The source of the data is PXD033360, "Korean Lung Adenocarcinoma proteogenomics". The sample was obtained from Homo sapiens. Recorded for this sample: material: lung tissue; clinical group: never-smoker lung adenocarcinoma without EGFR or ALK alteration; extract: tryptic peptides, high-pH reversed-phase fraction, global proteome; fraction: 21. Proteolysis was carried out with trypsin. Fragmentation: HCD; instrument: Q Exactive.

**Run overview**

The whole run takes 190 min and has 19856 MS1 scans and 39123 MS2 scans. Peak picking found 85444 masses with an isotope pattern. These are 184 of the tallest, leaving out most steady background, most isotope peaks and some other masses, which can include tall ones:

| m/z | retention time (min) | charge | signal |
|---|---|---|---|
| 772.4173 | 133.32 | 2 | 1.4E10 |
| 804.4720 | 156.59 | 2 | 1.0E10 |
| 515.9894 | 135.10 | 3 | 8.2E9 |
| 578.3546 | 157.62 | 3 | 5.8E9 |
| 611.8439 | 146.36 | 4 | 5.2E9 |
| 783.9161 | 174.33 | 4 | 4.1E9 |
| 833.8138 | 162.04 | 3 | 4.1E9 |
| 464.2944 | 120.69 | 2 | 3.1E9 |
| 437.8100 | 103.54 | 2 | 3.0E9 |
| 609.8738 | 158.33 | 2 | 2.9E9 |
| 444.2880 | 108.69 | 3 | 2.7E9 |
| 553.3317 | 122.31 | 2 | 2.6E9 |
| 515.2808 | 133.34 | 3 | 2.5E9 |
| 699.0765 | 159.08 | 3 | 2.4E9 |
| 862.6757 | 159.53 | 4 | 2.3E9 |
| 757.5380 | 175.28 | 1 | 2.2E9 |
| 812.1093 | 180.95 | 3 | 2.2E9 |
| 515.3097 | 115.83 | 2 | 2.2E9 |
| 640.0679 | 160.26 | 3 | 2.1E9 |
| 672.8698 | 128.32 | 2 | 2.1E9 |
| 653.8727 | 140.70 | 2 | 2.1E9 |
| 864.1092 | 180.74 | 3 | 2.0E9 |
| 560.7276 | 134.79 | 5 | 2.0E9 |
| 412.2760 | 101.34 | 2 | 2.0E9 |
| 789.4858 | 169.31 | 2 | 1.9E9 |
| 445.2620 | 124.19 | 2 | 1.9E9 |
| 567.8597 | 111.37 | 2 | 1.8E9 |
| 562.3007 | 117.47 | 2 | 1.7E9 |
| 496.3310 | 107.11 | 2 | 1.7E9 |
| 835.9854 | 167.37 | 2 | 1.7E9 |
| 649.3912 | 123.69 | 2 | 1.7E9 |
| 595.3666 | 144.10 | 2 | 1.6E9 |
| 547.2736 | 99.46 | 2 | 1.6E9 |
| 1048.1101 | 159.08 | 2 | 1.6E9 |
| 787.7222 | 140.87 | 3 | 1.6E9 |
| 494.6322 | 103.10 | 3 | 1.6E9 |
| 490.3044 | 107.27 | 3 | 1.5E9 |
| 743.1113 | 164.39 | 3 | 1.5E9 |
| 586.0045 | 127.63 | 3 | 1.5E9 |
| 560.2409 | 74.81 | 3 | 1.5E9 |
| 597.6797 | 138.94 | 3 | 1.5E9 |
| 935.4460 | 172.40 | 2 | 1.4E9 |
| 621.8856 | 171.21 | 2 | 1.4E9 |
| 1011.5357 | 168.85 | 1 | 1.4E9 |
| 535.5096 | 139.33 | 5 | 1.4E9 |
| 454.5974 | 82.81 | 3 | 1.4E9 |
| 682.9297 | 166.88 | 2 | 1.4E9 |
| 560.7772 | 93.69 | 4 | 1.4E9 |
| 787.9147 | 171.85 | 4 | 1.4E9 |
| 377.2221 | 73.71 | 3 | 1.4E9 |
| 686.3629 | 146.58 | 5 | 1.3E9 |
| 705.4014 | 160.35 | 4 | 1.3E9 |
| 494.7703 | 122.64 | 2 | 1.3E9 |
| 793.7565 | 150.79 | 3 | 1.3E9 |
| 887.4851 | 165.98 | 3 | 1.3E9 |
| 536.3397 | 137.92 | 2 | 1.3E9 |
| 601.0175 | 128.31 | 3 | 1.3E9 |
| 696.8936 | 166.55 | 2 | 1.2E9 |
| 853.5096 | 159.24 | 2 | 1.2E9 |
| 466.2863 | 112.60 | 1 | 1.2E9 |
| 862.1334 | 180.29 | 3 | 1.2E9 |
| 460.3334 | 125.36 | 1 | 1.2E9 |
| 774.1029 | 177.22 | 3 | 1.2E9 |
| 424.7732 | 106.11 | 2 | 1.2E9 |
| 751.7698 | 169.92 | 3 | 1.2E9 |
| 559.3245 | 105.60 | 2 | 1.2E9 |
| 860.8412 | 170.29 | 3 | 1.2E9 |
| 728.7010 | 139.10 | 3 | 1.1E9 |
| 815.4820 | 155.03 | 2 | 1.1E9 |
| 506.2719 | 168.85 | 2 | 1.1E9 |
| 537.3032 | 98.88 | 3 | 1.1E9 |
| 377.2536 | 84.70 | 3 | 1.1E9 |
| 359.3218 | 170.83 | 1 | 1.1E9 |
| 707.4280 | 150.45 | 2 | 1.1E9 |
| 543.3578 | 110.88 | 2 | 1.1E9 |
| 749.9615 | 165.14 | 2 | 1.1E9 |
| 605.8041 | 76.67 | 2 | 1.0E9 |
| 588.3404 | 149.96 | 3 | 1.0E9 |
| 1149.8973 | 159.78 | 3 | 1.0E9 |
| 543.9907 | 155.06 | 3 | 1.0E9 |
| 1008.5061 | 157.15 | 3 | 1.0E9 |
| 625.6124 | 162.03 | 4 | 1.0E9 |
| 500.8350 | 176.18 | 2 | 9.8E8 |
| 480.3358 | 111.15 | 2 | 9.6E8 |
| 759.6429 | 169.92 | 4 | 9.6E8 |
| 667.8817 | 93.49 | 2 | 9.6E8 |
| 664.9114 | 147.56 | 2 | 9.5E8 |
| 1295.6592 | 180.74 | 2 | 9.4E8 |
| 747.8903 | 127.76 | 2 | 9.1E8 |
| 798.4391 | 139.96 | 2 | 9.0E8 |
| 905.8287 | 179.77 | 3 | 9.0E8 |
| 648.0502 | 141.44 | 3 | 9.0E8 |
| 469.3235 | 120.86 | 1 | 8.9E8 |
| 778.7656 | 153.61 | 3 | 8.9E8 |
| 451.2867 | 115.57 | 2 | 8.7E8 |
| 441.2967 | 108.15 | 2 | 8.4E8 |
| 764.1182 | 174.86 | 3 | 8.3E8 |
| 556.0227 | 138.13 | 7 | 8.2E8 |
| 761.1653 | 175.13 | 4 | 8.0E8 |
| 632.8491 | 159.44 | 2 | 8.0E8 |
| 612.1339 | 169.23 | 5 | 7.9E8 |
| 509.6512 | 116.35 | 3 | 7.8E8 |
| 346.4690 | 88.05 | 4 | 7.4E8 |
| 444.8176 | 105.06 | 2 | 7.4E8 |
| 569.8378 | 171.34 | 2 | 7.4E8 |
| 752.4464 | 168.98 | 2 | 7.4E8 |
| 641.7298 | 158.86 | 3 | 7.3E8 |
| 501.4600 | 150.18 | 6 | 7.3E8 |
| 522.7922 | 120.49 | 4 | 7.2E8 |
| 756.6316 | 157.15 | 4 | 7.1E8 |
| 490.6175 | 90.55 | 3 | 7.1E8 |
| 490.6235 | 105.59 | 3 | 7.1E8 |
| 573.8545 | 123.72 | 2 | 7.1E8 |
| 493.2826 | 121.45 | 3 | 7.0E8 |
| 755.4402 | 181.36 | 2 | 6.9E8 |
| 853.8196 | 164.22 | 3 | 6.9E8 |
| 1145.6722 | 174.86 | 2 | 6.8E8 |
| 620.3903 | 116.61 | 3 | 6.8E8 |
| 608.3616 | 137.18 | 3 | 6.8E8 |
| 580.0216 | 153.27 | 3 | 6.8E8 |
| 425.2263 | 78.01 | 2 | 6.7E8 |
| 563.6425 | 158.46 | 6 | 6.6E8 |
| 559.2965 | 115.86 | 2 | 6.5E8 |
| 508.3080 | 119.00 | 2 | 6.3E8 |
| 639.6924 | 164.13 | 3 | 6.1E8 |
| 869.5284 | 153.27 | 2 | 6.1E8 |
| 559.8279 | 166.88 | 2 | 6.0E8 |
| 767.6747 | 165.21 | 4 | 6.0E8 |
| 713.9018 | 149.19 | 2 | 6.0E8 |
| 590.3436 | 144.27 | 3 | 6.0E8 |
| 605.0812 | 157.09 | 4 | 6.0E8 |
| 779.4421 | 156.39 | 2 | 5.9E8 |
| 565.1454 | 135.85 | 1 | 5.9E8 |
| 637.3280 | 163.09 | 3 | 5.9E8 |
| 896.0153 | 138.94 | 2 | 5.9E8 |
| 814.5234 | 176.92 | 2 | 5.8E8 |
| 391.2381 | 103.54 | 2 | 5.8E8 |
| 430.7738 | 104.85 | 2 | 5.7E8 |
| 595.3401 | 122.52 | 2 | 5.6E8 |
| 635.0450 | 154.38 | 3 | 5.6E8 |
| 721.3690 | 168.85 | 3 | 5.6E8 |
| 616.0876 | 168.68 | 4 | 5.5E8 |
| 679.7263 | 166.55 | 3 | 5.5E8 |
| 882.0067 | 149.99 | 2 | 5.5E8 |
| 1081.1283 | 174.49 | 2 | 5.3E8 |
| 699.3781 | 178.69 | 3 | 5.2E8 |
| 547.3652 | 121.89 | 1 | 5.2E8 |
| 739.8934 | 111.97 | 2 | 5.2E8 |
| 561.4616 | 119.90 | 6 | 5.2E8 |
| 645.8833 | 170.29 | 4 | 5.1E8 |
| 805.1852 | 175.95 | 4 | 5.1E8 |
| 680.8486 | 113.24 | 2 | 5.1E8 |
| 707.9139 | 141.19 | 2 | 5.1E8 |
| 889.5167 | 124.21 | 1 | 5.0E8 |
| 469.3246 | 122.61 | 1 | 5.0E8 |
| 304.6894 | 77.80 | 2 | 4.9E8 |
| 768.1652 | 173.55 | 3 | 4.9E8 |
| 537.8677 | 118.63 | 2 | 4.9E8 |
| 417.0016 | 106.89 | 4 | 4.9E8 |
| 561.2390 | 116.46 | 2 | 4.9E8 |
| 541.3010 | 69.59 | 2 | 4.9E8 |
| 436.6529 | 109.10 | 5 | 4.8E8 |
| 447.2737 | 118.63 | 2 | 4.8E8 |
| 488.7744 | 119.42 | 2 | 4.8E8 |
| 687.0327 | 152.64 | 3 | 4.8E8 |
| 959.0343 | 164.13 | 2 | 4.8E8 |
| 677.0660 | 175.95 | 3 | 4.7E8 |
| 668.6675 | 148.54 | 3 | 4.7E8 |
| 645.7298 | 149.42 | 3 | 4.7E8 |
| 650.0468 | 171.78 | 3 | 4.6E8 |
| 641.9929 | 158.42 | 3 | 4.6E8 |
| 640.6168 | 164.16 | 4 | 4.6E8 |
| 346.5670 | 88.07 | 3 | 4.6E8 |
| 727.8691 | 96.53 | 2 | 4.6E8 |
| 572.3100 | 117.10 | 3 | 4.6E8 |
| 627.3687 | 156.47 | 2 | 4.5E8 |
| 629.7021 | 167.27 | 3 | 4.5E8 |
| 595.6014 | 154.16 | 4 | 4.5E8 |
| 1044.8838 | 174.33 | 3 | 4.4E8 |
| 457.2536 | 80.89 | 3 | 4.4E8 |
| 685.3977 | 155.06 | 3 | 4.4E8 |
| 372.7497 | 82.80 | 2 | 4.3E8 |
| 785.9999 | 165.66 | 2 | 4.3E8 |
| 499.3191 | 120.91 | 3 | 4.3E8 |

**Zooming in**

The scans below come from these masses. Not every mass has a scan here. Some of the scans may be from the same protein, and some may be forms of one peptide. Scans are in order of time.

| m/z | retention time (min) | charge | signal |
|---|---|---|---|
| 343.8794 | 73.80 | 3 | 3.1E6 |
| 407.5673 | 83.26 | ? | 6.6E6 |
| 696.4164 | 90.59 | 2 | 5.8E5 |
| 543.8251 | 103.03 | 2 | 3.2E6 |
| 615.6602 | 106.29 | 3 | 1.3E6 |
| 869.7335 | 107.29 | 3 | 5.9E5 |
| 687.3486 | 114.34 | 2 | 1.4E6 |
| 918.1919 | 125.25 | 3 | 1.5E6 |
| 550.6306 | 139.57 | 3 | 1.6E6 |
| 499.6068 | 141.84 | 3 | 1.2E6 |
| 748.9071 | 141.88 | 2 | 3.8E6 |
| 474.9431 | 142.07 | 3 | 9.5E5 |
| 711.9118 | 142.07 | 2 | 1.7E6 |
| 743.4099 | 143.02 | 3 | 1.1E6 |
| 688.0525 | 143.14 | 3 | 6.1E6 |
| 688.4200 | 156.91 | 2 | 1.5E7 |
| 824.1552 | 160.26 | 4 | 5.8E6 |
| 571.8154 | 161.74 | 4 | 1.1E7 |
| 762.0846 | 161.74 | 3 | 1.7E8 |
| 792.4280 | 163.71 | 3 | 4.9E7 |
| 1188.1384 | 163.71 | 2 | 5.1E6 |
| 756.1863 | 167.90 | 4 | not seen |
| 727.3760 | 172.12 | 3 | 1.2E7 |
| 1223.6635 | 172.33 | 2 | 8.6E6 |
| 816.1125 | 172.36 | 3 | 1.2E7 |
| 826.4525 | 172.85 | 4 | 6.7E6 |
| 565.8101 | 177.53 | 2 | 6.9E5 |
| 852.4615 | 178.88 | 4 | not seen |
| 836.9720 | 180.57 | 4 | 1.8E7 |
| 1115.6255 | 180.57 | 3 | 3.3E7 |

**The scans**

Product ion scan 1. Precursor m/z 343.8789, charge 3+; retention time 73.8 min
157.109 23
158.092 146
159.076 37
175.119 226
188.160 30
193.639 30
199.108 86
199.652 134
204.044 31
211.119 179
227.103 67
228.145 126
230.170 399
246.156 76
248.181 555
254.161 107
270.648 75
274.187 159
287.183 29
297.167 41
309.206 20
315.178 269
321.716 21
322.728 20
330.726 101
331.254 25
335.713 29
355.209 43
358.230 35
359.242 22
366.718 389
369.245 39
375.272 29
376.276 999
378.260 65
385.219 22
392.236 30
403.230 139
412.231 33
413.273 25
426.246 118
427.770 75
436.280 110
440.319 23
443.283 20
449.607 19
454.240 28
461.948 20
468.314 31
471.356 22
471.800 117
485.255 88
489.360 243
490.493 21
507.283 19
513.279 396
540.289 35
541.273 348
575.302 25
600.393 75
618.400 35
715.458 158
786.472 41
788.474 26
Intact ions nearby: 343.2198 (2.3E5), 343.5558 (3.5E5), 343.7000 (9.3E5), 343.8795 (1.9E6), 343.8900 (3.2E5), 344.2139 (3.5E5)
Ions assigned: 376.276 [y1]; 489.360 [y2]; 618.400 [y3]; 715.458 [y4]; 358.230 [y4(2+)]; 436.280 [y5(2+)]; 471.800 [y6(2+)]; 159.076 [b2]; 315.178 [b3]; 158.092 [b3(2+)]; 412.231 [b4]; 541.273 [b5]; 600.393 [y3-H2O]; 427.770 [y5-NH3(2+)]; 297.167 [b3-H2O]; 287.183 [a3]; 513.279 [a5]; 454.240 [internal-ARPE]; 230.170 [whole tag]
Top hit: SARPELK[TMT6plex] (0.99)

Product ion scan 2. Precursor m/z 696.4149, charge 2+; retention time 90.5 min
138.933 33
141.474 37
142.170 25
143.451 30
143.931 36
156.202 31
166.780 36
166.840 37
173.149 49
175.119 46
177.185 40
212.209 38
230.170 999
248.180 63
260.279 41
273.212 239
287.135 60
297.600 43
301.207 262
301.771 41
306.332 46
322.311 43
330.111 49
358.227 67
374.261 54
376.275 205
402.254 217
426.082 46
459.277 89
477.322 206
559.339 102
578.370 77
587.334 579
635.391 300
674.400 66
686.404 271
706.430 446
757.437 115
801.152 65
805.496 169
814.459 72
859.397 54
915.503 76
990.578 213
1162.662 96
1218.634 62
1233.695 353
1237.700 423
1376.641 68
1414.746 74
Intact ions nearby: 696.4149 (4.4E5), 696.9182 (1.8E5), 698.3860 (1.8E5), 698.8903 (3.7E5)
Ions assigned: 376.275 [y1]; 477.322 [y2]; 578.370 [y3]; 635.391 [y4]; 706.430 [y5]; 805.496 [y6]; 990.578 [y8]; 301.207 [b1]; 402.254 [b2]; 459.277 [b3]; 587.334 [b4]; 686.404 [b5]; 757.437 [b6]; 814.459 [b7]; 915.503 [b8]; 273.212 [a1]; 374.261 [a2]; 559.339 [a4]; 287.135 [internal-TGQ]; 230.170 [whole tag]
Top hit: [TMT6plex]-ATGQVAGTTK[TMT6plex] (0.99)

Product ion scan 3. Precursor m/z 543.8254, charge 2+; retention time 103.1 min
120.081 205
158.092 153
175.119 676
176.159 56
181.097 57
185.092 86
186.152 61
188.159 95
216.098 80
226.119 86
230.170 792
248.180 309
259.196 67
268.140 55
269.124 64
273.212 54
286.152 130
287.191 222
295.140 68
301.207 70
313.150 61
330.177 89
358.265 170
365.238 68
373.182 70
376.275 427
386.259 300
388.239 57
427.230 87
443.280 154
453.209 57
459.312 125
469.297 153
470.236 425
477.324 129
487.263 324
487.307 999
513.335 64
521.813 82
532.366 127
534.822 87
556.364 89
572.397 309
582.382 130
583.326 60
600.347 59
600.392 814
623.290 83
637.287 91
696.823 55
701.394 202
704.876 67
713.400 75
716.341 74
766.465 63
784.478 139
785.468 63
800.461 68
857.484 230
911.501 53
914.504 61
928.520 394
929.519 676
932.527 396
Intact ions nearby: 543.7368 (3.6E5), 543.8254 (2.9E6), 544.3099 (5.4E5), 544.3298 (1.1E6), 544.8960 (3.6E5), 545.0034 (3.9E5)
Ions assigned: 175.119 [y1]; 487.263 [y4]; 600.347 [y5]; 701.394 [y6]; 800.461 [y7]; 287.191 [b1]; 386.259 [b2]; 487.307 [b3]; 600.392 [b4]; 784.478 [b6]; 158.092 [y1-NH3]; 286.152 [y2-NH3]; 373.182 [y3-NH3]; 470.236 [y4-NH3]; 469.297 [b3-H2O]; 582.382 [b4-H2O]; 766.465 [b6-H2O]; 259.196 [a1]; 358.265 [a2]; 459.312 [a3]; 572.397 [a4]; 534.822 [parent-H2O(2+)]; 185.092 [internal-PS]; 216.098 [internal-SQ]; 295.140 [internal-PSQ-H2O]; 313.150 [internal-PSQ]; 230.170 [whole tag]
Top hit: [TMT6plex]-GVTIPSQR (0.99)

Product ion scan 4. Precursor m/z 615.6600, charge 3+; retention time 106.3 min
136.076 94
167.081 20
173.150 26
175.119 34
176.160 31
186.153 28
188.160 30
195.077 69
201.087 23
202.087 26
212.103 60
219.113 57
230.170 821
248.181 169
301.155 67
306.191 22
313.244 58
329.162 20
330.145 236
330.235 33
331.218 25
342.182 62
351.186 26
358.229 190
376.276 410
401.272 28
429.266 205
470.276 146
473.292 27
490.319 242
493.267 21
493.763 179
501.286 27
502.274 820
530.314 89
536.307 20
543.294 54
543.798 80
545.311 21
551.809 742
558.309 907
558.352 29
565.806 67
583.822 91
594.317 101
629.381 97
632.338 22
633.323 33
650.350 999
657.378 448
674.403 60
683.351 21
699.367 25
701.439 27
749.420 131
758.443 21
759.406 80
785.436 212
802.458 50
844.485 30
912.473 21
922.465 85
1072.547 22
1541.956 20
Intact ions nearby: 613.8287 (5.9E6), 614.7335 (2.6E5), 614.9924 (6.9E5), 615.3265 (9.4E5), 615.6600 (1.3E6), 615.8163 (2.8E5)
Ions assigned: 376.276 [y1]; 490.319 [y2]; 650.350 [y3]; 749.420 [y4]; 912.473 [y5]; 358.229 [b1]; 429.266 [b2]; 558.309 [b3]; 657.378 [b4]; 785.436 [b5]; 473.292 [y2-NH3]; 632.338 [y3-H2O]; 633.323 [y3-NH3]; 330.235 [a1]; 401.272 [a2]; 530.314 [a3]; 629.381 [a4]; 201.087 [internal-AE]; 136.076 [imm. Y]; 230.170 [whole tag]
Top hit: [TMT6plex]-QAEVQM[Oxidation]YVC[Carbamidomethyl]NK[TMT6plex] isolated at M+1 (0.90)

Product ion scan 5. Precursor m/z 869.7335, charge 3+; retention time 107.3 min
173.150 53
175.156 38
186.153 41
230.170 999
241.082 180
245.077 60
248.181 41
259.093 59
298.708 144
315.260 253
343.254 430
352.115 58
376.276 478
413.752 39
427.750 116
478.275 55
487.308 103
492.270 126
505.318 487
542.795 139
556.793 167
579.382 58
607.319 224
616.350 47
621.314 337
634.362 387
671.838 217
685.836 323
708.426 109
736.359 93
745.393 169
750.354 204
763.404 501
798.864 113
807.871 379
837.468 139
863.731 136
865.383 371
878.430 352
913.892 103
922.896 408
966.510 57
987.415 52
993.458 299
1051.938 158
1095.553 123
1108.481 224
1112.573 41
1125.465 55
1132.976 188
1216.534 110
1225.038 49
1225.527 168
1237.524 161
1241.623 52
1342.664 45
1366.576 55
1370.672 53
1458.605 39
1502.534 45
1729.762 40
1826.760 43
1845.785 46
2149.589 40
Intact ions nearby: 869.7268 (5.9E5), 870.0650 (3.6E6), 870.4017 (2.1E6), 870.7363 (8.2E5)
Ions assigned: 376.276 [y1]; 505.318 [y2]; 634.362 [y3]; 763.404 [y4]; 878.430 [y5]; 993.458 [y6]; 1108.481 [y7]; 1237.524 [y8]; 1366.576 [y9]; 1132.976 [y16(2+)]; 343.254 [b1]; 298.708 [b3(2+)]; 427.750 [b5(2+)]; 492.270 [b6(2+)]; 1112.573 [b7]; 556.793 [b7(2+)]; 1241.623 [b8]; 621.314 [b8(2+)]; 1370.672 [b9]; 685.836 [b9(2+)]; 750.354 [b10(2+)]; 807.871 [b11(2+)]; 1729.762 [b12]; 865.383 [b12(2+)]; 922.896 [b13(2+)]; 987.415 [b14(2+)]; 1051.938 [b15(2+)]; 487.308 [y2-H2O]; 616.350 [y3-H2O]; 745.393 [y4-H2O]; 579.382 [b3-NH3]; 708.426 [b4-NH3]; 837.468 [b5-NH3]; 966.510 [b6-NH3]; 1095.553 [b7-NH3]; 798.864 [b11-H2O(2+)]; 913.892 [b13-H2O(2+)]; 315.260 [a1]; 1342.664 [a9]; 863.731 [parent-H2O(3+)]; 241.082 [internal-EE-H2O]; 245.077 [internal-ED]; 259.093 [internal-EE]; 230.170 [whole tag]
Top hit: [TMT6plex]-LPREEEEEEEDDDEEEK[TMT6plex] (0.99)

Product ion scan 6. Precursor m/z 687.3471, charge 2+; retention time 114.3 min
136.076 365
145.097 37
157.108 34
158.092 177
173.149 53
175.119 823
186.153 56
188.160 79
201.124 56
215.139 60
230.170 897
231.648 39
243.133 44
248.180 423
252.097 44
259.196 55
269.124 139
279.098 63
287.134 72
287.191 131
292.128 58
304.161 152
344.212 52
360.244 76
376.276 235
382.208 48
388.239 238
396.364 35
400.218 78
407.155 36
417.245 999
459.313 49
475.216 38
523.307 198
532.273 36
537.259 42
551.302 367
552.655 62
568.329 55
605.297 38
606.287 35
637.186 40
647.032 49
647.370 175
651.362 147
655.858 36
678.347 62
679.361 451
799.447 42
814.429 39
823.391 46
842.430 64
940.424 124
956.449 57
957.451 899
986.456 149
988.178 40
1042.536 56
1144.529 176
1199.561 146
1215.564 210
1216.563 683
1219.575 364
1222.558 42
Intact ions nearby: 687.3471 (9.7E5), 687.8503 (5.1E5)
Ions assigned: 175.119 [y1]; 304.161 [y2]; 417.245 [y3]; 532.273 [y4]; 823.391 [y6]; 986.456 [y7]; 287.191 [b1]; 388.239 [b2]; 551.302 [b3]; 679.361 [b4]; 842.430 [b5]; 957.451 [b6]; 157.108 [y1-H2O]; 158.092 [y1-NH3]; 287.134 [y2-NH3]; 400.218 [y3-NH3]; 940.424 [b6-NH3]; 259.196 [a1]; 360.244 [a2]; 523.307 [a3]; 651.362 [a4]; 814.429 [a5]; 678.347 [parent-H2O(2+)]; 215.139 [internal-LE-CO]; 243.133 [internal-LE]; 279.098 [internal-YD]; 292.128 [internal-YQ]; 407.155 [internal-QYD]; 136.076 [imm. Y]; 230.170 [whole tag]
Top hit: [TMT6plex]-GTYQYDLER (0.99)

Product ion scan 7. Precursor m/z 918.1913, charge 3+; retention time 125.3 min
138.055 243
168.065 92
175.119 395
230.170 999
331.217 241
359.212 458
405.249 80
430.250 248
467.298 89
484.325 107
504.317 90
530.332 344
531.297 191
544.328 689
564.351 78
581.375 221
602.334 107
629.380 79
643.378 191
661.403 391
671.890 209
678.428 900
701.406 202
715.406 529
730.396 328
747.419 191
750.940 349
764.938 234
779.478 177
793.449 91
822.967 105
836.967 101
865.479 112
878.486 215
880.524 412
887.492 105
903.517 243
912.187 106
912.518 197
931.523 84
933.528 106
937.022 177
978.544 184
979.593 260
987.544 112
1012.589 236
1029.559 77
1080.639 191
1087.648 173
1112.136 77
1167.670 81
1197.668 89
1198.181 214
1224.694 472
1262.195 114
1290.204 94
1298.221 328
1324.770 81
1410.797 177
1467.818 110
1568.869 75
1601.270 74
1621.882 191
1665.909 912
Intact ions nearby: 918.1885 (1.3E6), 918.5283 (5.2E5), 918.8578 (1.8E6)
Ions assigned: 175.119 [y1]; 484.325 [y4]; 581.375 [y5]; 678.428 [y6]; 779.478 [y7]; 880.524 [y8]; 979.593 [y9]; 1080.639 [y10]; 1167.670 [y11]; 1224.694 [y12]; 1410.797 [y14]; 1467.818 [y15]; 1568.869 [y16]; 1665.909 [y17]; 359.212 [b1]; 430.250 [b2]; 531.297 [b3]; 602.334 [b4]; 730.396 [b5]; 1087.648 [b6]; 544.328 [b6(2+)]; 643.378 [b8(2+)]; 671.890 [b9(2+)]; 715.406 [b10(2+)]; 764.938 [b11(2+)]; 793.449 [b12(2+)]; 836.967 [b13(2+)]; 887.492 [b14(2+)]; 937.022 [b15(2+)]; 987.544 [b16(2+)]; 467.298 [y4-NH3]; 564.351 [y5-NH3]; 661.403 [y6-NH3]; 1324.770 [b9-H2O]; 878.486 [b14-H2O(2+)]; 978.544 [b16-H2O(2+)]; 1029.559 [b17-NH3(2+)]; 331.217 [a1]; 912.187 [parent-H2O(3+)]; 912.518 [parent-NH3(3+)]; 405.249 [internal-PPPL]; 504.317 [internal-PPPLV]; 230.170 [whole tag]
Top hit: [TMT6plex]-EATAQK[TMT6plex]PTGSVGSTVTTPPPLVR (0.99)

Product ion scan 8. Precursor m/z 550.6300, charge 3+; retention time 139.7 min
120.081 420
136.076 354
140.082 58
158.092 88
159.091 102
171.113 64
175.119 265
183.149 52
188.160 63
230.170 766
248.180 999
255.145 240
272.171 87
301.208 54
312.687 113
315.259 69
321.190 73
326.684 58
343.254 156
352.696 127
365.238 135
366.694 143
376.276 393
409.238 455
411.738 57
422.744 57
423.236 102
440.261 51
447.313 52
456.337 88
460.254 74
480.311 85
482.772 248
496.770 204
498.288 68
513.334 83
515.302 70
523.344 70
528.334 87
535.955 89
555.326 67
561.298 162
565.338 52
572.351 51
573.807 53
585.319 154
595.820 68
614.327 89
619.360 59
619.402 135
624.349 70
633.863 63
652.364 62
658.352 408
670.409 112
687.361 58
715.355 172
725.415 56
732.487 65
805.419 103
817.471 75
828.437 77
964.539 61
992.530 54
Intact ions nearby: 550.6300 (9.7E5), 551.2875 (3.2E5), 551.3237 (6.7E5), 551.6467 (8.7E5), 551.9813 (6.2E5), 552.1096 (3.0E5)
Ions assigned: 175.119 [y1]; 272.171 [y2]; 460.254 [y4]; 561.298 [y5]; 658.352 [y6]; 805.419 [y7]; 572.351 [b2]; 366.694 [b3(2+)]; 423.236 [b4(2+)]; 992.530 [b5]; 496.770 [b5(2+)]; 595.820 [b7(2+)]; 158.092 [y1-NH3]; 255.145 [y2-NH3]; 555.326 [b2-NH3]; 715.355 [b3-NH3]; 828.437 [b4-NH3]; 964.539 [a5]; 120.081 [imm. F]; 159.091 [imm. W]; 230.170 [whole tag]
Top hit: [TMT6plex]-RWC[Carbamidomethyl]LFPTSTPR (0.99)

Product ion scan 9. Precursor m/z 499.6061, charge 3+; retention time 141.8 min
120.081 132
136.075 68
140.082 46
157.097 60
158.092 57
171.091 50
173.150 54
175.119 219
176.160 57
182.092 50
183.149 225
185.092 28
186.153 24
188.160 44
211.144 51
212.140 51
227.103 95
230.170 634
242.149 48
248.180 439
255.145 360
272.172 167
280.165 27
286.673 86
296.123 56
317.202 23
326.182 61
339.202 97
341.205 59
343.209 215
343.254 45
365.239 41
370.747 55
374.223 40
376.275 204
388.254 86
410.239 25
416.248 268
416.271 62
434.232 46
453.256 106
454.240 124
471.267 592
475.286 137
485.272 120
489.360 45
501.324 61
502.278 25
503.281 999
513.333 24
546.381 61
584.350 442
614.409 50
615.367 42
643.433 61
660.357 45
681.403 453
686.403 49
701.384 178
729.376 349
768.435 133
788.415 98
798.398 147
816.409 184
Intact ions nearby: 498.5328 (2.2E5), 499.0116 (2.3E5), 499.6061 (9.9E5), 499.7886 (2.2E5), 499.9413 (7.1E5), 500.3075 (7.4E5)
Ions assigned: 175.119 [y1]; 272.172 [y2]; 343.209 [y3]; 471.267 [y4]; 584.350 [y5]; 681.403 [y6]; 341.205 [y6(2+)]; 768.435 [y7]; 416.248 [b1]; 503.281 [b2]; 729.376 [b4]; 816.409 [b5]; 158.092 [y1-NH3]; 255.145 [y2-NH3]; 326.182 [y3-NH3]; 453.256 [y4-H2O]; 454.240 [y4-NH3]; 485.272 [b2-H2O]; 798.398 [b5-H2O]; 388.254 [a1]; 475.286 [a2]; 701.384 [a4]; 788.415 [a5]; 157.097 [internal-SP-CO]; 183.149 [internal-PL-CO]; 185.092 [internal-SP]; 211.144 [internal-PL]; 227.103 [internal-PE]; 242.149 [internal-LQ]; 339.202 [internal-PLQ]; 410.239 [internal-PLQA]; 230.170 [whole tag]
Top hit: [TMT6plex]-WSPESPLQAPR (0.99)

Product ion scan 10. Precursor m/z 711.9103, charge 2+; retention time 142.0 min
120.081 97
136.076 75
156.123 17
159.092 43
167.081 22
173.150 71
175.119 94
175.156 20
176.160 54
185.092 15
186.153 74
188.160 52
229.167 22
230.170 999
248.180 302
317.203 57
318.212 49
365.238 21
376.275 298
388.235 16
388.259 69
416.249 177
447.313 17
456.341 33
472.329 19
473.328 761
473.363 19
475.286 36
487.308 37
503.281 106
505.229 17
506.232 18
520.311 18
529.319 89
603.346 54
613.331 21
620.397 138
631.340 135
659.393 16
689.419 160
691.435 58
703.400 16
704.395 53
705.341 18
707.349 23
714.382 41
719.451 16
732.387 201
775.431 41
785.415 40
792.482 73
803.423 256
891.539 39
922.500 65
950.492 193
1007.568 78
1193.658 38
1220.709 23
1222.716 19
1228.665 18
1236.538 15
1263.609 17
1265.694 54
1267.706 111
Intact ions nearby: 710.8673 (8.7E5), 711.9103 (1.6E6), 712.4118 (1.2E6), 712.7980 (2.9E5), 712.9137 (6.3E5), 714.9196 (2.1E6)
Ions assigned: 376.275 [y1]; 473.328 [y2]; 620.397 [y3]; 691.435 [y4]; 792.482 [y5]; 1007.568 [y7]; 416.249 [b1]; 503.281 [b2]; 631.340 [b3]; 732.387 [b4]; 803.423 [b5]; 950.492 [b6]; 388.235 [y5-NH3(2+)]; 613.331 [b3-H2O]; 714.382 [b4-H2O]; 785.415 [b5-H2O]; 475.286 [a2]; 603.346 [a3]; 704.395 [a4]; 775.431 [a5]; 922.500 [a6]; 703.400 [parent-NH3(2+)]; 120.081 [imm. F]; 159.092 [imm. W]; 230.170 [whole tag]
Top hit: [TMT6plex]-WSQTAFPK[TMT6plex] (0.99)

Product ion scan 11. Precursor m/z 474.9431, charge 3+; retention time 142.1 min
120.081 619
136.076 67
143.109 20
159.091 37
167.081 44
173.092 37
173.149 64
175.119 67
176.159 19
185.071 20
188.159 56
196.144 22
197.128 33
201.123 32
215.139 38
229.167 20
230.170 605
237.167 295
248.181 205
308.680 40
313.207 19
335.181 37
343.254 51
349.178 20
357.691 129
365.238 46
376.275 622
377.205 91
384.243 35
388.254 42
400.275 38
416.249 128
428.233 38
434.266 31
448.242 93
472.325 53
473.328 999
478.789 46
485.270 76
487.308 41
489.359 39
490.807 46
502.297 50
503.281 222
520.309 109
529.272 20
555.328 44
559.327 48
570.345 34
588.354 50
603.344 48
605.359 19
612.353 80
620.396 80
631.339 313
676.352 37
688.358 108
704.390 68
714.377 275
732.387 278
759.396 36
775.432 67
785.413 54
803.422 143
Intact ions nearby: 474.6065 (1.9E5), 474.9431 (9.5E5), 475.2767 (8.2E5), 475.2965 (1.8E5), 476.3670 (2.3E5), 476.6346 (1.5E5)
The same neutral mass as scan 10, at another charge and at about the same time. The peaks in common include that scan's b1, b2, b3, b4, b5, y1, y2 and y3.
Ions assigned: 376.275 [y1]; 473.328 [y2]; 237.167 [y2(2+)]; 620.396 [y3]; 416.249 [b1]; 503.281 [b2]; 631.339 [b3]; 732.387 [b4]; 803.422 [b5]; 485.270 [b2-H2O]; 714.377 [b4-H2O]; 785.413 [b5-H2O]; 388.254 [a1]; 603.344 [a3]; 704.390 [a4]; 775.432 [a5]; 173.092 [internal-TA]; 120.081 [imm. F]; 159.091 [imm. W]; 230.170 [whole tag]
Top hit: [TMT6plex]-WSQTAFPK[TMT6plex] (0.99)

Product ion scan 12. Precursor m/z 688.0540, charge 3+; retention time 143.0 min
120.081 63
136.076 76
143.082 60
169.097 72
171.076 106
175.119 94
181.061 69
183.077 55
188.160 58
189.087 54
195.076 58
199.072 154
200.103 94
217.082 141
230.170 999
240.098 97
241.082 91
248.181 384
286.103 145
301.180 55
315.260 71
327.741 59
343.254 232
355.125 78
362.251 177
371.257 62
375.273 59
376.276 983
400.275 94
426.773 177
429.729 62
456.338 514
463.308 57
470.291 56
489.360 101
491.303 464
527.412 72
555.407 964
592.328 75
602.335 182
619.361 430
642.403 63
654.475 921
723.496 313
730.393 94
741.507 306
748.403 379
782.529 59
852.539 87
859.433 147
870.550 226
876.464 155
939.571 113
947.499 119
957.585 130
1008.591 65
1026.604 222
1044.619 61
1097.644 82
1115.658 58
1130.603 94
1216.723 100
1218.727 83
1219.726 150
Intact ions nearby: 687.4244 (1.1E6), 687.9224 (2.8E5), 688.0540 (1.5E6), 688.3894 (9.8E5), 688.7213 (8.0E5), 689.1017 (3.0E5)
Ions assigned: 376.276 [y1]; 491.303 [y2]; 619.361 [y3]; 748.403 [y4]; 876.464 [y5]; 947.499 [y6]; 343.254 [b1]; 456.338 [b2]; 555.407 [b3]; 654.475 [b4]; 741.507 [b5]; 870.550 [b6]; 957.585 [b7]; 1044.619 [b8]; 1115.658 [b9]; 602.335 [y3-NH3]; 301.180 [y3-H2O(2+)]; 730.393 [y4-H2O]; 859.433 [y5-NH3]; 429.729 [y5-H2O(2+)]; 723.496 [b5-H2O]; 852.539 [b6-H2O]; 939.571 [b7-H2O]; 1026.604 [b8-H2O]; 1097.644 [b9-H2O]; 315.260 [a1]; 527.412 [a3]; 143.082 [internal-AA]; 189.087 [internal-SE-CO]; 199.072 [internal-SE-H2O]; 200.103 [internal-AQ]; 217.082 [internal-SE]; 230.170 [whole tag]
Top hit: [TMT6plex]-LLVVSESSAAQEQDK[TMT6plex] (0.99)

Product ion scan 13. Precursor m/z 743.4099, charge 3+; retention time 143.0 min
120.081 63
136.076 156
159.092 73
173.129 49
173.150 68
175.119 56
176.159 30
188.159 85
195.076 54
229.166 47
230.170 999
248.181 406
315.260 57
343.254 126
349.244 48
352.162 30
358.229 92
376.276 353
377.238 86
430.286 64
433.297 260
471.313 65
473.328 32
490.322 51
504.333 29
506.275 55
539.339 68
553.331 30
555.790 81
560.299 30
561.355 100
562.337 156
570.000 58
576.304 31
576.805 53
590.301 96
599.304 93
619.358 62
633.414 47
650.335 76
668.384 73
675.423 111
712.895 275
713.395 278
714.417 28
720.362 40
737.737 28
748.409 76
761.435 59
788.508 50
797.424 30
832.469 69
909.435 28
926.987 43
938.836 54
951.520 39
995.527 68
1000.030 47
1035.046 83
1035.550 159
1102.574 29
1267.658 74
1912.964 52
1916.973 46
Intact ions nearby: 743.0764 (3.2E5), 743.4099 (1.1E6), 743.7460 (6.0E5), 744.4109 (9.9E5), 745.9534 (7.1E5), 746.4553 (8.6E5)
Ions assigned: 376.276 [y1]; 504.333 [y2]; 561.355 [y3]; 761.435 [y5]; 832.469 [y6]; 995.527 [y7]; 377.238 [b1]; 490.322 [b2]; 619.358 [b3]; 748.409 [b4]; 560.299 [b7(2+)]; 1102.574 [b7-NH3]; 349.244 [a1]; 120.081 [imm. F]; 136.076 [imm. Y]; 230.170 [whole tag]
Top hit: [TMT6plex]-FLEETNRLYAAEGQK[TMT6plex] isolated at M+1 (0.99)

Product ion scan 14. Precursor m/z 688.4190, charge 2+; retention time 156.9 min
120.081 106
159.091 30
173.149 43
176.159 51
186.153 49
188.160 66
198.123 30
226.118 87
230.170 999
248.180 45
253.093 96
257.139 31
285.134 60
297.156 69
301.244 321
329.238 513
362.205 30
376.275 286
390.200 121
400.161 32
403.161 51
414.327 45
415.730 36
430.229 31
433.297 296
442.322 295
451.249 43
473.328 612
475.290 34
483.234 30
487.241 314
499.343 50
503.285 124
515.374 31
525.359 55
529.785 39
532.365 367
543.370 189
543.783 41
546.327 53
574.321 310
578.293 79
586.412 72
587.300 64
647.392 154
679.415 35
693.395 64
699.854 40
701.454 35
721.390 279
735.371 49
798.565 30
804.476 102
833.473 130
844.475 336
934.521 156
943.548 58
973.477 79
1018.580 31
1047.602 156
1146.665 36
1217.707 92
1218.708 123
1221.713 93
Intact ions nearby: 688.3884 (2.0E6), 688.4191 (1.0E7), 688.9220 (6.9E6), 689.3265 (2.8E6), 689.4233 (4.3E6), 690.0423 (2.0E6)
Ions assigned: 376.275 [y1]; 433.297 [y2]; 532.365 [y3]; 647.392 [y4]; 833.473 [y5]; 934.521 [y6]; 1047.602 [y7]; 329.238 [b1]; 442.322 [b2]; 543.370 [b3]; 844.475 [b5]; 943.548 [b6]; 525.359 [b3-H2O]; 301.244 [a1]; 414.327 [a2]; 515.374 [a3]; 679.415 [parent-H2O(2+)]; 403.161 [internal-TWD]; 159.091 [imm. W]; 230.170 [whole tag]
Top hit: [TMT6plex]-VLTWDVGK[TMT6plex] (0.99)

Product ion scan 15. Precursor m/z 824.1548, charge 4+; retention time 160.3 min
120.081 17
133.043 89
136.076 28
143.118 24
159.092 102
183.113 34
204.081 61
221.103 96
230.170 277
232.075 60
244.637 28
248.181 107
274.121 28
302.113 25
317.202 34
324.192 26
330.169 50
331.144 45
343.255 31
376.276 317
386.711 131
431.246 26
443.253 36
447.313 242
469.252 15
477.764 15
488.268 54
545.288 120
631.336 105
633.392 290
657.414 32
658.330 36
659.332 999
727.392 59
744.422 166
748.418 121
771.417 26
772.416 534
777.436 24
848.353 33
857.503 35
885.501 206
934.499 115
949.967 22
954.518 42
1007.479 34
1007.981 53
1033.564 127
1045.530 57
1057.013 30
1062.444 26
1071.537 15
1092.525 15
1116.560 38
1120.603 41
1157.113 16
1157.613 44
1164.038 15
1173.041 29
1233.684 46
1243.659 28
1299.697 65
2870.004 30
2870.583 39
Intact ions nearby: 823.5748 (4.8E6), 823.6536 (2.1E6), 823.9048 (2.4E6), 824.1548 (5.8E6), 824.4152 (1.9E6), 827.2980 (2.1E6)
Ions assigned: 376.276 [y1]; 447.313 [y2]; 633.392 [y3]; 748.418 [y4]; 934.499 [y5]; 1033.564 [y6]; 1120.603 [y7]; 1233.684 [y8]; 317.202 [b1]; 431.246 [b2]; 488.268 [b3]; 545.288 [b4]; 659.332 [b5]; 772.416 [b6]; 885.501 [b7]; 1045.530 [b8]; 1116.560 [b9]; 631.336 [a5]; 744.422 [a6]; 857.503 [a7]; 204.081 [internal-C[Carbamidomethyl]A-CO]; 232.075 [internal-C[Carbamidomethyl]A]; 274.121 [internal-LC[Carbamidomethyl]]; 302.113 [internal-WD]; 331.144 [internal-C[Carbamidomethyl]AV]; 133.043 [imm. C(cam)]; 159.092 [imm. W]; 230.170 [whole tag]
Top hit: [TMT6plex]-SNGGNLLC[Carbamidomethyl]AVDESNDHM[Oxidation]LSVWDWAK[TMT6plex] isolated at M+1 (0.85)

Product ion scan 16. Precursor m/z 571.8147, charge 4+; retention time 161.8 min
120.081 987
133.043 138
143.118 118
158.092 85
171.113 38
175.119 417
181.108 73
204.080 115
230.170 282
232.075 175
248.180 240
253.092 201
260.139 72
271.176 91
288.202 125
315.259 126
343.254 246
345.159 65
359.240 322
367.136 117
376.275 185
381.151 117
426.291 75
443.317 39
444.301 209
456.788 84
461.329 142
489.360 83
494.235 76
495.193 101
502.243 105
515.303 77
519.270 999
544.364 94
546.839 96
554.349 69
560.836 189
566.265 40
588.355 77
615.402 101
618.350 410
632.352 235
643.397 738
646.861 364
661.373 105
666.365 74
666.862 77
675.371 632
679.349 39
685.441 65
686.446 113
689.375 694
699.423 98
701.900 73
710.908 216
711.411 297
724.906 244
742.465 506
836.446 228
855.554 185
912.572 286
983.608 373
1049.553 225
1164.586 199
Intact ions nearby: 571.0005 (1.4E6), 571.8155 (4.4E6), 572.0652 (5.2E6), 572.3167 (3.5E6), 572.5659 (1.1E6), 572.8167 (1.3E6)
Ions assigned: 175.119 [y1]; 288.202 [y2]; 359.240 [y3]; 519.270 [y4]; 260.139 [y4(2+)]; 632.352 [y5]; 689.375 [y6]; 836.446 [y7]; 1049.553 [y10]; 1164.586 [y11]; 343.254 [b1]; 444.301 [b2]; 643.397 [b4]; 742.465 [b5]; 855.554 [b6]; 912.572 [b7]; 983.608 [b8]; 560.836 [b9(2+)]; 618.350 [b10(2+)]; 646.861 [b11(2+)]; 675.371 [b12(2+)]; 724.906 [b13(2+)]; 158.092 [y1-NH3]; 271.176 [y2-NH3]; 502.243 [y4-NH3]; 426.291 [b2-H2O]; 554.349 [b3-H2O]; 666.365 [b12-H2O(2+)]; 666.862 [b12-NH3(2+)]; 315.259 [a1]; 544.364 [a3]; 615.402 [a4]; 143.118 [internal-AV-CO]; 171.113 [internal-AV]; 204.080 [internal-C[Carbamidomethyl]A-CO]; 232.075 [internal-C[Carbamidomethyl]A]; 253.092 [internal-HD]; 345.159 [internal-LC[Carbamidomethyl]A]; 367.136 [internal-HDGG]; 381.151 [internal-GAHD]; 120.081 [imm. F]; 133.043 [imm. C(cam)]; 230.170 [whole tag]
Top hit: [TMT6plex]-ITQAVLGAHDGGVFGLC[Carbamidomethyl]ALR (0.99)

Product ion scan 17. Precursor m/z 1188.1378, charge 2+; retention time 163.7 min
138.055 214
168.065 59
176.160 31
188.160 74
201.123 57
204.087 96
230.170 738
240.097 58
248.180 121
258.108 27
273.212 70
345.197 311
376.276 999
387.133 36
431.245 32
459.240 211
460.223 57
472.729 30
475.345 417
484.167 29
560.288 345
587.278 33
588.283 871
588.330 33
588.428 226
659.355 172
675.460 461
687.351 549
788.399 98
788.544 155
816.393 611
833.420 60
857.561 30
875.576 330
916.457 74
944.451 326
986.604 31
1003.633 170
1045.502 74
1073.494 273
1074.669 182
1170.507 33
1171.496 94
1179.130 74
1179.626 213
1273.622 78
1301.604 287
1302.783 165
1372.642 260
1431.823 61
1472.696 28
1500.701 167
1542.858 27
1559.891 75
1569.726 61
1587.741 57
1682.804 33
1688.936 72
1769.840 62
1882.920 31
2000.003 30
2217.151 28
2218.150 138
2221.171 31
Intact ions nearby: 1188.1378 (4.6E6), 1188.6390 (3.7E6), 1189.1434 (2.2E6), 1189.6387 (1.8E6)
Ions assigned: 376.276 [y1]; 475.345 [y2]; 588.428 [y3]; 675.460 [y4]; 788.544 [y5]; 875.576 [y6]; 1003.633 [y7]; 1074.669 [y8]; 1302.783 [y10]; 1431.823 [y11]; 1559.891 [y12]; 1688.936 [y13]; 345.197 [b1]; 459.240 [b2]; 588.283 [b3]; 687.351 [b4]; 816.393 [b5]; 944.451 [b6]; 1073.494 [b7]; 1301.604 [b9]; 1372.642 [b10]; 1500.701 [b11]; 1587.741 [b12]; 2000.003 [b16]; 857.561 [y6-H2O]; 986.604 [y7-NH3]; 1542.858 [y12-NH3]; 1170.507 [b8-H2O]; 1171.496 [b8-NH3]; 1569.726 [b12-H2O]; 1682.804 [b13-H2O]; 1769.840 [b14-H2O]; 1882.920 [b15-H2O]; 431.245 [a2]; 560.288 [a3]; 659.355 [a4]; 788.399 [a5]; 916.457 [a6]; 1045.502 [a7]; 1179.130 [parent-H2O(2+)]; 1179.626 [parent-NH3(2+)]; 201.123 [internal-SL]; 240.097 [internal-EQ-H2O]; 258.108 [internal-EQ]; 230.170 [whole tag]
Top hit: [TMT6plex]-DNEVEQEDLAQSLSLVK[TMT6plex] (0.99)

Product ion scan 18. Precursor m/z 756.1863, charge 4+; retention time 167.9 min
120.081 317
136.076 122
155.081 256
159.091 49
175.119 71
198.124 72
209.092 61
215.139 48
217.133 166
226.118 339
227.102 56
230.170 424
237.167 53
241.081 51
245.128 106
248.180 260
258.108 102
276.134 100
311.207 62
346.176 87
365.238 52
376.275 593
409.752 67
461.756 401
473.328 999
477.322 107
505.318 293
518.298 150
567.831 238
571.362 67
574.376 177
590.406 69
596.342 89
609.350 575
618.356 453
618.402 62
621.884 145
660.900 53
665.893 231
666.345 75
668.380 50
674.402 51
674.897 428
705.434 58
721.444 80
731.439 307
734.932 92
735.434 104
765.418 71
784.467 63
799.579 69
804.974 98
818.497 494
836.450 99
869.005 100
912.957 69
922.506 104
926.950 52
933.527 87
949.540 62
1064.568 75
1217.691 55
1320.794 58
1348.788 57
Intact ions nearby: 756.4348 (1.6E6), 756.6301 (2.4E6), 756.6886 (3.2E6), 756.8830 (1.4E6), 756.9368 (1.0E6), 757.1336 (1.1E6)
Ions assigned: 376.275 [y1]; 473.328 [y2]; 237.167 [y2(2+)]; 574.376 [y3]; 721.444 [y4]; 818.497 [y5]; 409.752 [y5(2+)]; 922.506 [b6]; 461.756 [b6(2+)]; 518.298 [b7(2+)]; 567.831 [b8(2+)]; 618.356 [b9(2+)]; 1348.788 [b10]; 674.897 [b10(2+)]; 731.439 [b11(2+)]; 804.974 [b12(2+)]; 869.005 [b13(2+)]; 933.527 [b14(2+)]; 505.318 [b2-H2O]; 618.402 [b3-H2O]; 1217.691 [b9-H2O]; 609.350 [b9-H2O(2+)]; 665.893 [b10-H2O(2+)]; 1320.794 [a10]; 155.081 [internal-PG]; 209.092 [internal-EP-H2O]; 215.139 [internal-TI]; 217.133 [internal-PF-CO]; 226.118 [internal-PGA]; 227.102 [internal-EP]; 245.128 [internal-PF]; 258.108 [internal-QE]; 276.134 [internal-FQ]; 346.176 [internal-PFT]; 120.081 [imm. F]; 230.170 [whole tag]
Top hit: [TMT6plex]-RHIGNDIVTIIFQEPGALPFTPK[TMT6plex] (0.99)

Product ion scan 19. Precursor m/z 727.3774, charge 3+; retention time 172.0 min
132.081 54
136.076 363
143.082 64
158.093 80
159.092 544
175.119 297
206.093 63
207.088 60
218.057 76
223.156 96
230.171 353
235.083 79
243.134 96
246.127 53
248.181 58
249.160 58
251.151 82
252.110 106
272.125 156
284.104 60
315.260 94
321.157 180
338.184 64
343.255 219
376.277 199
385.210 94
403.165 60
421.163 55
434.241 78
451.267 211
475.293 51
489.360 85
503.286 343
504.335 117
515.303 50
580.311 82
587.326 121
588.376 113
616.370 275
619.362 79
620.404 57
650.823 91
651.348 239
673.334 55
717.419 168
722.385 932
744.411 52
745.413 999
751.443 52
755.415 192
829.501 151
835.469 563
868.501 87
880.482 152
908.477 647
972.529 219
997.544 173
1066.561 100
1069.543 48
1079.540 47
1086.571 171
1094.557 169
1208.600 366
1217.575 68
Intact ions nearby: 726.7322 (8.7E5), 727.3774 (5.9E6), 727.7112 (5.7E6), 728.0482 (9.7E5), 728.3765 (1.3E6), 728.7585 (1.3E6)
Ions assigned: 175.119 [y1]; 338.184 [y2]; 451.267 [y3]; 580.311 [y4]; 651.348 [y5]; 722.385 [y6]; 835.469 [y7]; 972.529 [y8]; 1086.571 [y9]; 343.255 [b1]; 503.286 [b2]; 616.370 [b3]; 745.413 [b4]; 908.477 [b5]; 1094.557 [b6]; 1208.600 [b7]; 673.334 [b8(2+)]; 158.093 [y1-NH3]; 321.157 [y2-NH3]; 434.241 [y3-NH3]; 1069.543 [y9-NH3]; 315.260 [a1]; 475.293 [a2]; 588.376 [a3]; 717.419 [a4]; 880.482 [a5]; 1066.561 [a6]; 143.082 [internal-AA]; 223.156 [internal-HL-CO]; 243.134 [internal-LE]; 251.151 [internal-HL]; 252.110 [internal-NH]; 272.125 [internal-AAE]; 385.210 [internal-LAAE]; 403.165 [internal-C[Carbamidomethyl]LE]; 136.076 [imm. Y]; 159.092 [imm. W]; 230.171 [whole tag]
Top hit: [TMT6plex]-IC[Carbamidomethyl]LEYWNHLAAELYR (0.99)
Looks chimeric with: [TMT6plex]-EVEPALELLEPIDQK[TMT6plex], 3+, precursor 727.75. Ions: 376.277 [y1]; 504.335 [y2]; 587.326 [b3]; 619.362 [y3]; 755.415 [b5]; 829.501 [y5]; 868.501 [b6]; 997.544 [b7]

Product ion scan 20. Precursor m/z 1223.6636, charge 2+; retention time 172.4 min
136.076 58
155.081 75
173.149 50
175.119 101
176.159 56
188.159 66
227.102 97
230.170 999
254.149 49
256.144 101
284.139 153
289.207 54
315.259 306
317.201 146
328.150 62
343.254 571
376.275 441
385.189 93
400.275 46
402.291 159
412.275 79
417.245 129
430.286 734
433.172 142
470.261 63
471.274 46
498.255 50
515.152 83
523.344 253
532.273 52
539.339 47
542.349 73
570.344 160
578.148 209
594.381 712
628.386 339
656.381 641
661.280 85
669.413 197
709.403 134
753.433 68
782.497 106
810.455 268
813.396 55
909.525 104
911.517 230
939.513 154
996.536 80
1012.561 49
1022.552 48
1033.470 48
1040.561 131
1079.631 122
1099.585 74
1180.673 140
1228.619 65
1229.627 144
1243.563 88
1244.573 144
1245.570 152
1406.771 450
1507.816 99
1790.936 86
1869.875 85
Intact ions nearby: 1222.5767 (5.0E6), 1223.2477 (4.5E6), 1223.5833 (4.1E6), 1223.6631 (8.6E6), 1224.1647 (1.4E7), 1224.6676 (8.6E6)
Ions assigned: 376.275 [y1]; 523.344 [y2]; 594.381 [y3]; 709.403 [y4]; 810.455 [y5]; 909.525 [y6]; 1079.631 [y8]; 1180.673 [y9]; 1406.771 [y11]; 1507.816 [y12]; 1790.936 [y14]; 343.254 [b1]; 430.286 [b2]; 656.381 [b4]; 753.433 [b5]; 939.513 [b6]; 1040.561 [b7]; 412.275 [b2-H2O]; 1022.552 [b7-H2O]; 315.259 [a1]; 402.291 [a2]; 628.386 [a4]; 911.517 [a6]; 1012.561 [a7]; 227.102 [internal-PE]; 256.144 [internal-PW-CO]; 284.139 [internal-PW]; 328.150 [internal-TPE]; 385.189 [internal-PWT]; 498.255 [internal-PETGL]; 230.170 [whole tag]
Top hit: [TMT6plex]-LSPEPWTPETGLVTDAFK[TMT6plex] (0.99)

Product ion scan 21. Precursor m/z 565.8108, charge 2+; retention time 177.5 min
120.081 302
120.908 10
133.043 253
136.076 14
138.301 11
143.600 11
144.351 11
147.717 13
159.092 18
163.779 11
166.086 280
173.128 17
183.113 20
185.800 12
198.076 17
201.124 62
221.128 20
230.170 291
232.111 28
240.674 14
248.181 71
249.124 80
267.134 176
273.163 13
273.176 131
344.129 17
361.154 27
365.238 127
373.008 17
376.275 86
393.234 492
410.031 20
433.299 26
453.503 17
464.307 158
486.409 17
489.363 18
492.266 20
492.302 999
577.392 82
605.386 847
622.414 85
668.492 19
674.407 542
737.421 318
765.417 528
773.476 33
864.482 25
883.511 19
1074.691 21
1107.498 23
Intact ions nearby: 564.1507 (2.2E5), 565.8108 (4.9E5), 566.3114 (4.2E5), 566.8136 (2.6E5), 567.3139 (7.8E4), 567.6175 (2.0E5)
Ions assigned: 166.086 [y1]; 267.134 [y2]; 393.234 [b1]; 492.302 [b2]; 605.386 [b3]; 765.417 [b4]; 864.482 [b5]; 249.124 [y2-H2O]; 365.238 [a1]; 464.307 [a2]; 577.392 [a3]; 737.421 [a4]; 173.128 [internal-VT-CO]; 183.113 [internal-VT-H2O]; 201.124 [internal-VT]; 361.154 [internal-C[Carbamidomethyl]VT]; 120.081 [imm. F]; 133.043 [imm. C(cam)]; 136.076 [imm. Y]; 230.170 [whole tag]
Top hit: [TMT6plex]-YVLC[Carbamidomethyl]VTF (0.99)

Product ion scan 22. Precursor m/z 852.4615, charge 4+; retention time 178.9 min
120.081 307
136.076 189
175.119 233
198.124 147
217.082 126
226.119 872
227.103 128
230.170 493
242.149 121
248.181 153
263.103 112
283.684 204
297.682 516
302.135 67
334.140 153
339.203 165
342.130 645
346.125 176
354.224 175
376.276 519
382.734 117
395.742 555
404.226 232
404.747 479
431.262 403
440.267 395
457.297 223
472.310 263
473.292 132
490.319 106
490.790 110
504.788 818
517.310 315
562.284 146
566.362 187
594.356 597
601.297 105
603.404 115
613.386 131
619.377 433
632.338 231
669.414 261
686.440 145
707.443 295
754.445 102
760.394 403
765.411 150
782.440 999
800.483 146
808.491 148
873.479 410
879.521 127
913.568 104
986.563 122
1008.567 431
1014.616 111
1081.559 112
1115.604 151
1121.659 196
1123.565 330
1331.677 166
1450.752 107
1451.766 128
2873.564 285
Ions assigned: 376.276 [y1]; 490.319 [y2]; 603.404 [y3]; 457.297 [b3]; 594.356 [b4]; 297.682 [b4(2+)]; 707.443 [b5]; 354.224 [b5(2+)]; 808.491 [b6]; 404.747 [b6(2+)]; 879.521 [b7]; 440.267 [b7(2+)]; 1008.567 [b8]; 504.788 [b8(2+)]; 1121.659 [b9]; 472.310 [y2-H2O]; 473.292 [y2-NH3]; 686.440 [y4-CH4SO]; 800.483 [y5-CH4SO]; 913.568 [y6-CH4SO]; 1014.616 [y7-CH4SO]; 1450.752 [y10-CH4SO]; 395.742 [b6-H2O(2+)]; 431.262 [b7-H2O(2+)]; 566.362 [a4]; 302.135 [internal-TAE]; 334.140 [internal-FDA]; 339.203 [internal-IPQ]; 601.297 [internal-PQIFD]; 120.081 [imm. F]; 230.170 [whole tag]; 1451.766 [y10-CH4SO M+1]
Top hit: [TMT6plex]-LGGHITAEIPQIFDAVFEC[Carbamidomethyl]TLNM[Oxidation]INK[TMT6plex] isolated at M+1 (0.80) or [TMT6plex]-LGGHITAEIP[Oxidation]QIFDAVFEC[Carbamidomethyl]TLNMINK[TMT6plex] isolated at M+1 (0.05)
The peaks do not settle the modification site.

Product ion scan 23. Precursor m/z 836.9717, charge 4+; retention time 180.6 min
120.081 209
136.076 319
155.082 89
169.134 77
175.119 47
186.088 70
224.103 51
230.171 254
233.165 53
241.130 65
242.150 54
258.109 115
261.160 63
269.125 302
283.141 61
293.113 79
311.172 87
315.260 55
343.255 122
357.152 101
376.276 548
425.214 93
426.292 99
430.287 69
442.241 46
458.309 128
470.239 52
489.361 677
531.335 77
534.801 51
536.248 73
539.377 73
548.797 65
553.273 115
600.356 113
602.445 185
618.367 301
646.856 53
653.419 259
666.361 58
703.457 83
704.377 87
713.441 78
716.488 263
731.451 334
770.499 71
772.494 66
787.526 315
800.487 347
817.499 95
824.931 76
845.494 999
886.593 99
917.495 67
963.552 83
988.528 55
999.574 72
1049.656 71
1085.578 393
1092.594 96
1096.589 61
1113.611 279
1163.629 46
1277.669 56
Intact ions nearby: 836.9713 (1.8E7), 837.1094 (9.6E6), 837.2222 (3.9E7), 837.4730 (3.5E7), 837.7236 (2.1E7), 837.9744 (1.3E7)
Ions assigned: 376.276 [y1]; 489.361 [y2]; 602.445 [y3]; 716.488 [y4]; 787.526 [y5]; 886.593 [y6]; 1049.656 [y7]; 343.255 [b1]; 430.287 [b2]; 531.335 [b3]; 618.367 [b4]; 731.451 [b5]; 845.494 [b6]; 999.574 [b8]; 1113.611 [b9]; 770.499 [y5-NH3]; 600.356 [b4-H2O]; 713.441 [b5-H2O]; 1096.589 [b9-NH3]; 315.260 [a1]; 703.457 [a5]; 817.499 [a6]; 155.082 [internal-PG]; 186.088 [internal-AN]; 233.165 [internal-IF-CO]; 242.150 [internal-QI]; 258.109 [internal-QE]; 261.160 [internal-IF]; 269.125 [internal-NPG]; 293.113 [internal-EY]; 311.172 [internal-NPV]; 357.152 [internal-NNQ]; 425.214 [internal-NPVN]; 470.239 [internal-NNQI]; 553.273 [internal-PVNNQ]; 666.361 [internal-PVNNQI]; 120.081 [imm. F]; 136.076 [imm. Y]; 230.171 [whole tag]
Top hit: [TMT6plex]-ISTSLNPGNPVNNQIFLQEYVANLLK[TMT6plex] (0.99)

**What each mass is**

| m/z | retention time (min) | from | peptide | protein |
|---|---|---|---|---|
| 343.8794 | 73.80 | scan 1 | SARPELK[TMT6plex] | JMJD6 |
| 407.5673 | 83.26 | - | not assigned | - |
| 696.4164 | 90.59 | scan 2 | [TMT6plex]-ATGQVAGTTK[TMT6plex] | EML2 |
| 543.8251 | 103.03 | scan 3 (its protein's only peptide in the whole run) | [TMT6plex]-GVTIPSQR | PTEN (rests on one peptide) |
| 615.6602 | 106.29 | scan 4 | [TMT6plex]-QAEVQM[Oxidation]YVC[Carbamidomethyl]NK[TMT6plex] isolated at M+1 | COLGALT1 |
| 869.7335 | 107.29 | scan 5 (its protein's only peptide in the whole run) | [TMT6plex]-LPREEEEEEEDDDEEEK[TMT6plex] | PPM1F (rests on one peptide) |
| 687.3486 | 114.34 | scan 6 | [TMT6plex]-GTYQYDLER | AKAP13 |
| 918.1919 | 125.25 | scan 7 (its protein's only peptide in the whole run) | [TMT6plex]-EATAQK[TMT6plex]PTGSVGSTVTTPPPLVR | GATAD2A (rests on one peptide) |
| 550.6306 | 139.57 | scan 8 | [TMT6plex]-RWC[Carbamidomethyl]LFPTSTPR | JMJD6 |
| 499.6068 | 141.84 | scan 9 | [TMT6plex]-WSPESPLQAPR | COLGALT1 |
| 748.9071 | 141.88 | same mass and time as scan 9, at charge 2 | [TMT6plex]-WSPESPLQAPR | COLGALT1 |
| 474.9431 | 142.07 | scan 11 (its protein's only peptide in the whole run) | [TMT6plex]-WSQTAFPK[TMT6plex] | SPON2 (rests on one peptide) |
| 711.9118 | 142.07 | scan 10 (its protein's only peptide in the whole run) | [TMT6plex]-WSQTAFPK[TMT6plex] | SPON2 (rests on one peptide) |
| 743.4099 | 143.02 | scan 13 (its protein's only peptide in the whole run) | [TMT6plex]-FLEETNRLYAAEGQK[TMT6plex] isolated at M+1 | CUL4B (rests on one peptide) |
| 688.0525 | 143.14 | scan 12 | [TMT6plex]-LLVVSESSAAQEQDK[TMT6plex] | AKAP13 |
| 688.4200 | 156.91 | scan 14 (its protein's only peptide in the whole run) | [TMT6plex]-VLTWDVGK[TMT6plex] | AP3M1 (rests on one peptide) |
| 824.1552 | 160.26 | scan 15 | [TMT6plex]-SNGGNLLC[Carbamidomethyl]AVDESNDHM[Oxidation]LSVWDWAK[TMT6plex] isolated at M+1 | EML2 |
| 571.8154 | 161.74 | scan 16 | [TMT6plex]-ITQAVLGAHDGGVFGLC[Carbamidomethyl]ALR | EML2 |
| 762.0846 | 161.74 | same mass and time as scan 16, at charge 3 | [TMT6plex]-ITQAVLGAHDGGVFGLC[Carbamidomethyl]ALR | EML2 |
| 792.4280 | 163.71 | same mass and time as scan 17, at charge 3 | [TMT6plex]-DNEVEQEDLAQSLSLVK[TMT6plex] | AKAP13 |
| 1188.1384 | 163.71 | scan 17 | [TMT6plex]-DNEVEQEDLAQSLSLVK[TMT6plex] | AKAP13 |
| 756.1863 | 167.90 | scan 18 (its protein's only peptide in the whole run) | [TMT6plex]-RHIGNDIVTIIFQEPGALPFTPK[TMT6plex] | SIPA1L3 (rests on one peptide) |
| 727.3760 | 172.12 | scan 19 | [TMT6plex]-IC[Carbamidomethyl]LEYWNHLAAELYR | XPO1 |
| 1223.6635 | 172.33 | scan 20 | [TMT6plex]-LSPEPWTPETGLVTDAFK[TMT6plex] | ACSL3 (or a close relative) |
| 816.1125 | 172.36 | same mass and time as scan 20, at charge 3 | [TMT6plex]-LSPEPWTPETGLVTDAFK[TMT6plex] | ACSL3 (or a close relative) |
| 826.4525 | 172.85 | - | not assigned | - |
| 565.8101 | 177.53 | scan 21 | [TMT6plex]-YVLC[Carbamidomethyl]VTF | EML2 |
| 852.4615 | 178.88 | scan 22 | [TMT6plex]-LGGHITAEIPQIFDAVFEC[Carbamidomethyl]TLNM[Oxidation]INK[TMT6plex] isolated at M+1 (site uncertain) | XPO1 |
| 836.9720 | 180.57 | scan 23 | [TMT6plex]-ISTSLNPGNPVNNQIFLQEYVANLLK[TMT6plex] | XPO1 |
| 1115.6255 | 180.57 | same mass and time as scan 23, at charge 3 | [TMT6plex]-ISTSLNPGNPVNNQIFLQEYVANLLK[TMT6plex] | XPO1 |

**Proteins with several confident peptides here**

- Scans 1 and 8: 2 peptides of Bifunctional arginine demethylase and lysyl-hydroxylase JMJD6 (JMJD6, Q6NYC1). These scans cover residues 15-21 and 205-215 of its 403 residues.
- Scans 2, 15, 16 and 21: 4 peptides of Echinoderm microtubule-associated protein-like 2 (EML2, O95834). These scans cover residues 121-130, 170-194, 254-260 and 285-304 of its 649 residues.
- Scans 4 and 9: 2 peptides of Procollagen galactosyltransferase 1 (COLGALT1, Q8NBJ5). These scans cover residues 43-53 and 275-285 of its 622 residues.
- Scans 6, 12 and 17: 3 peptides of A-kinase anchor protein 13 (AKAP13, Q12802). These scans cover residues 914-928, 2166-2182 and 2645-2653 of its 2813 residues.
- Scans 19, 22 and 23: 3 peptides of Exportin-1 (XPO1, O14980). These scans cover residues 368-382, 811-836 and 958-983 of its 1071 residues.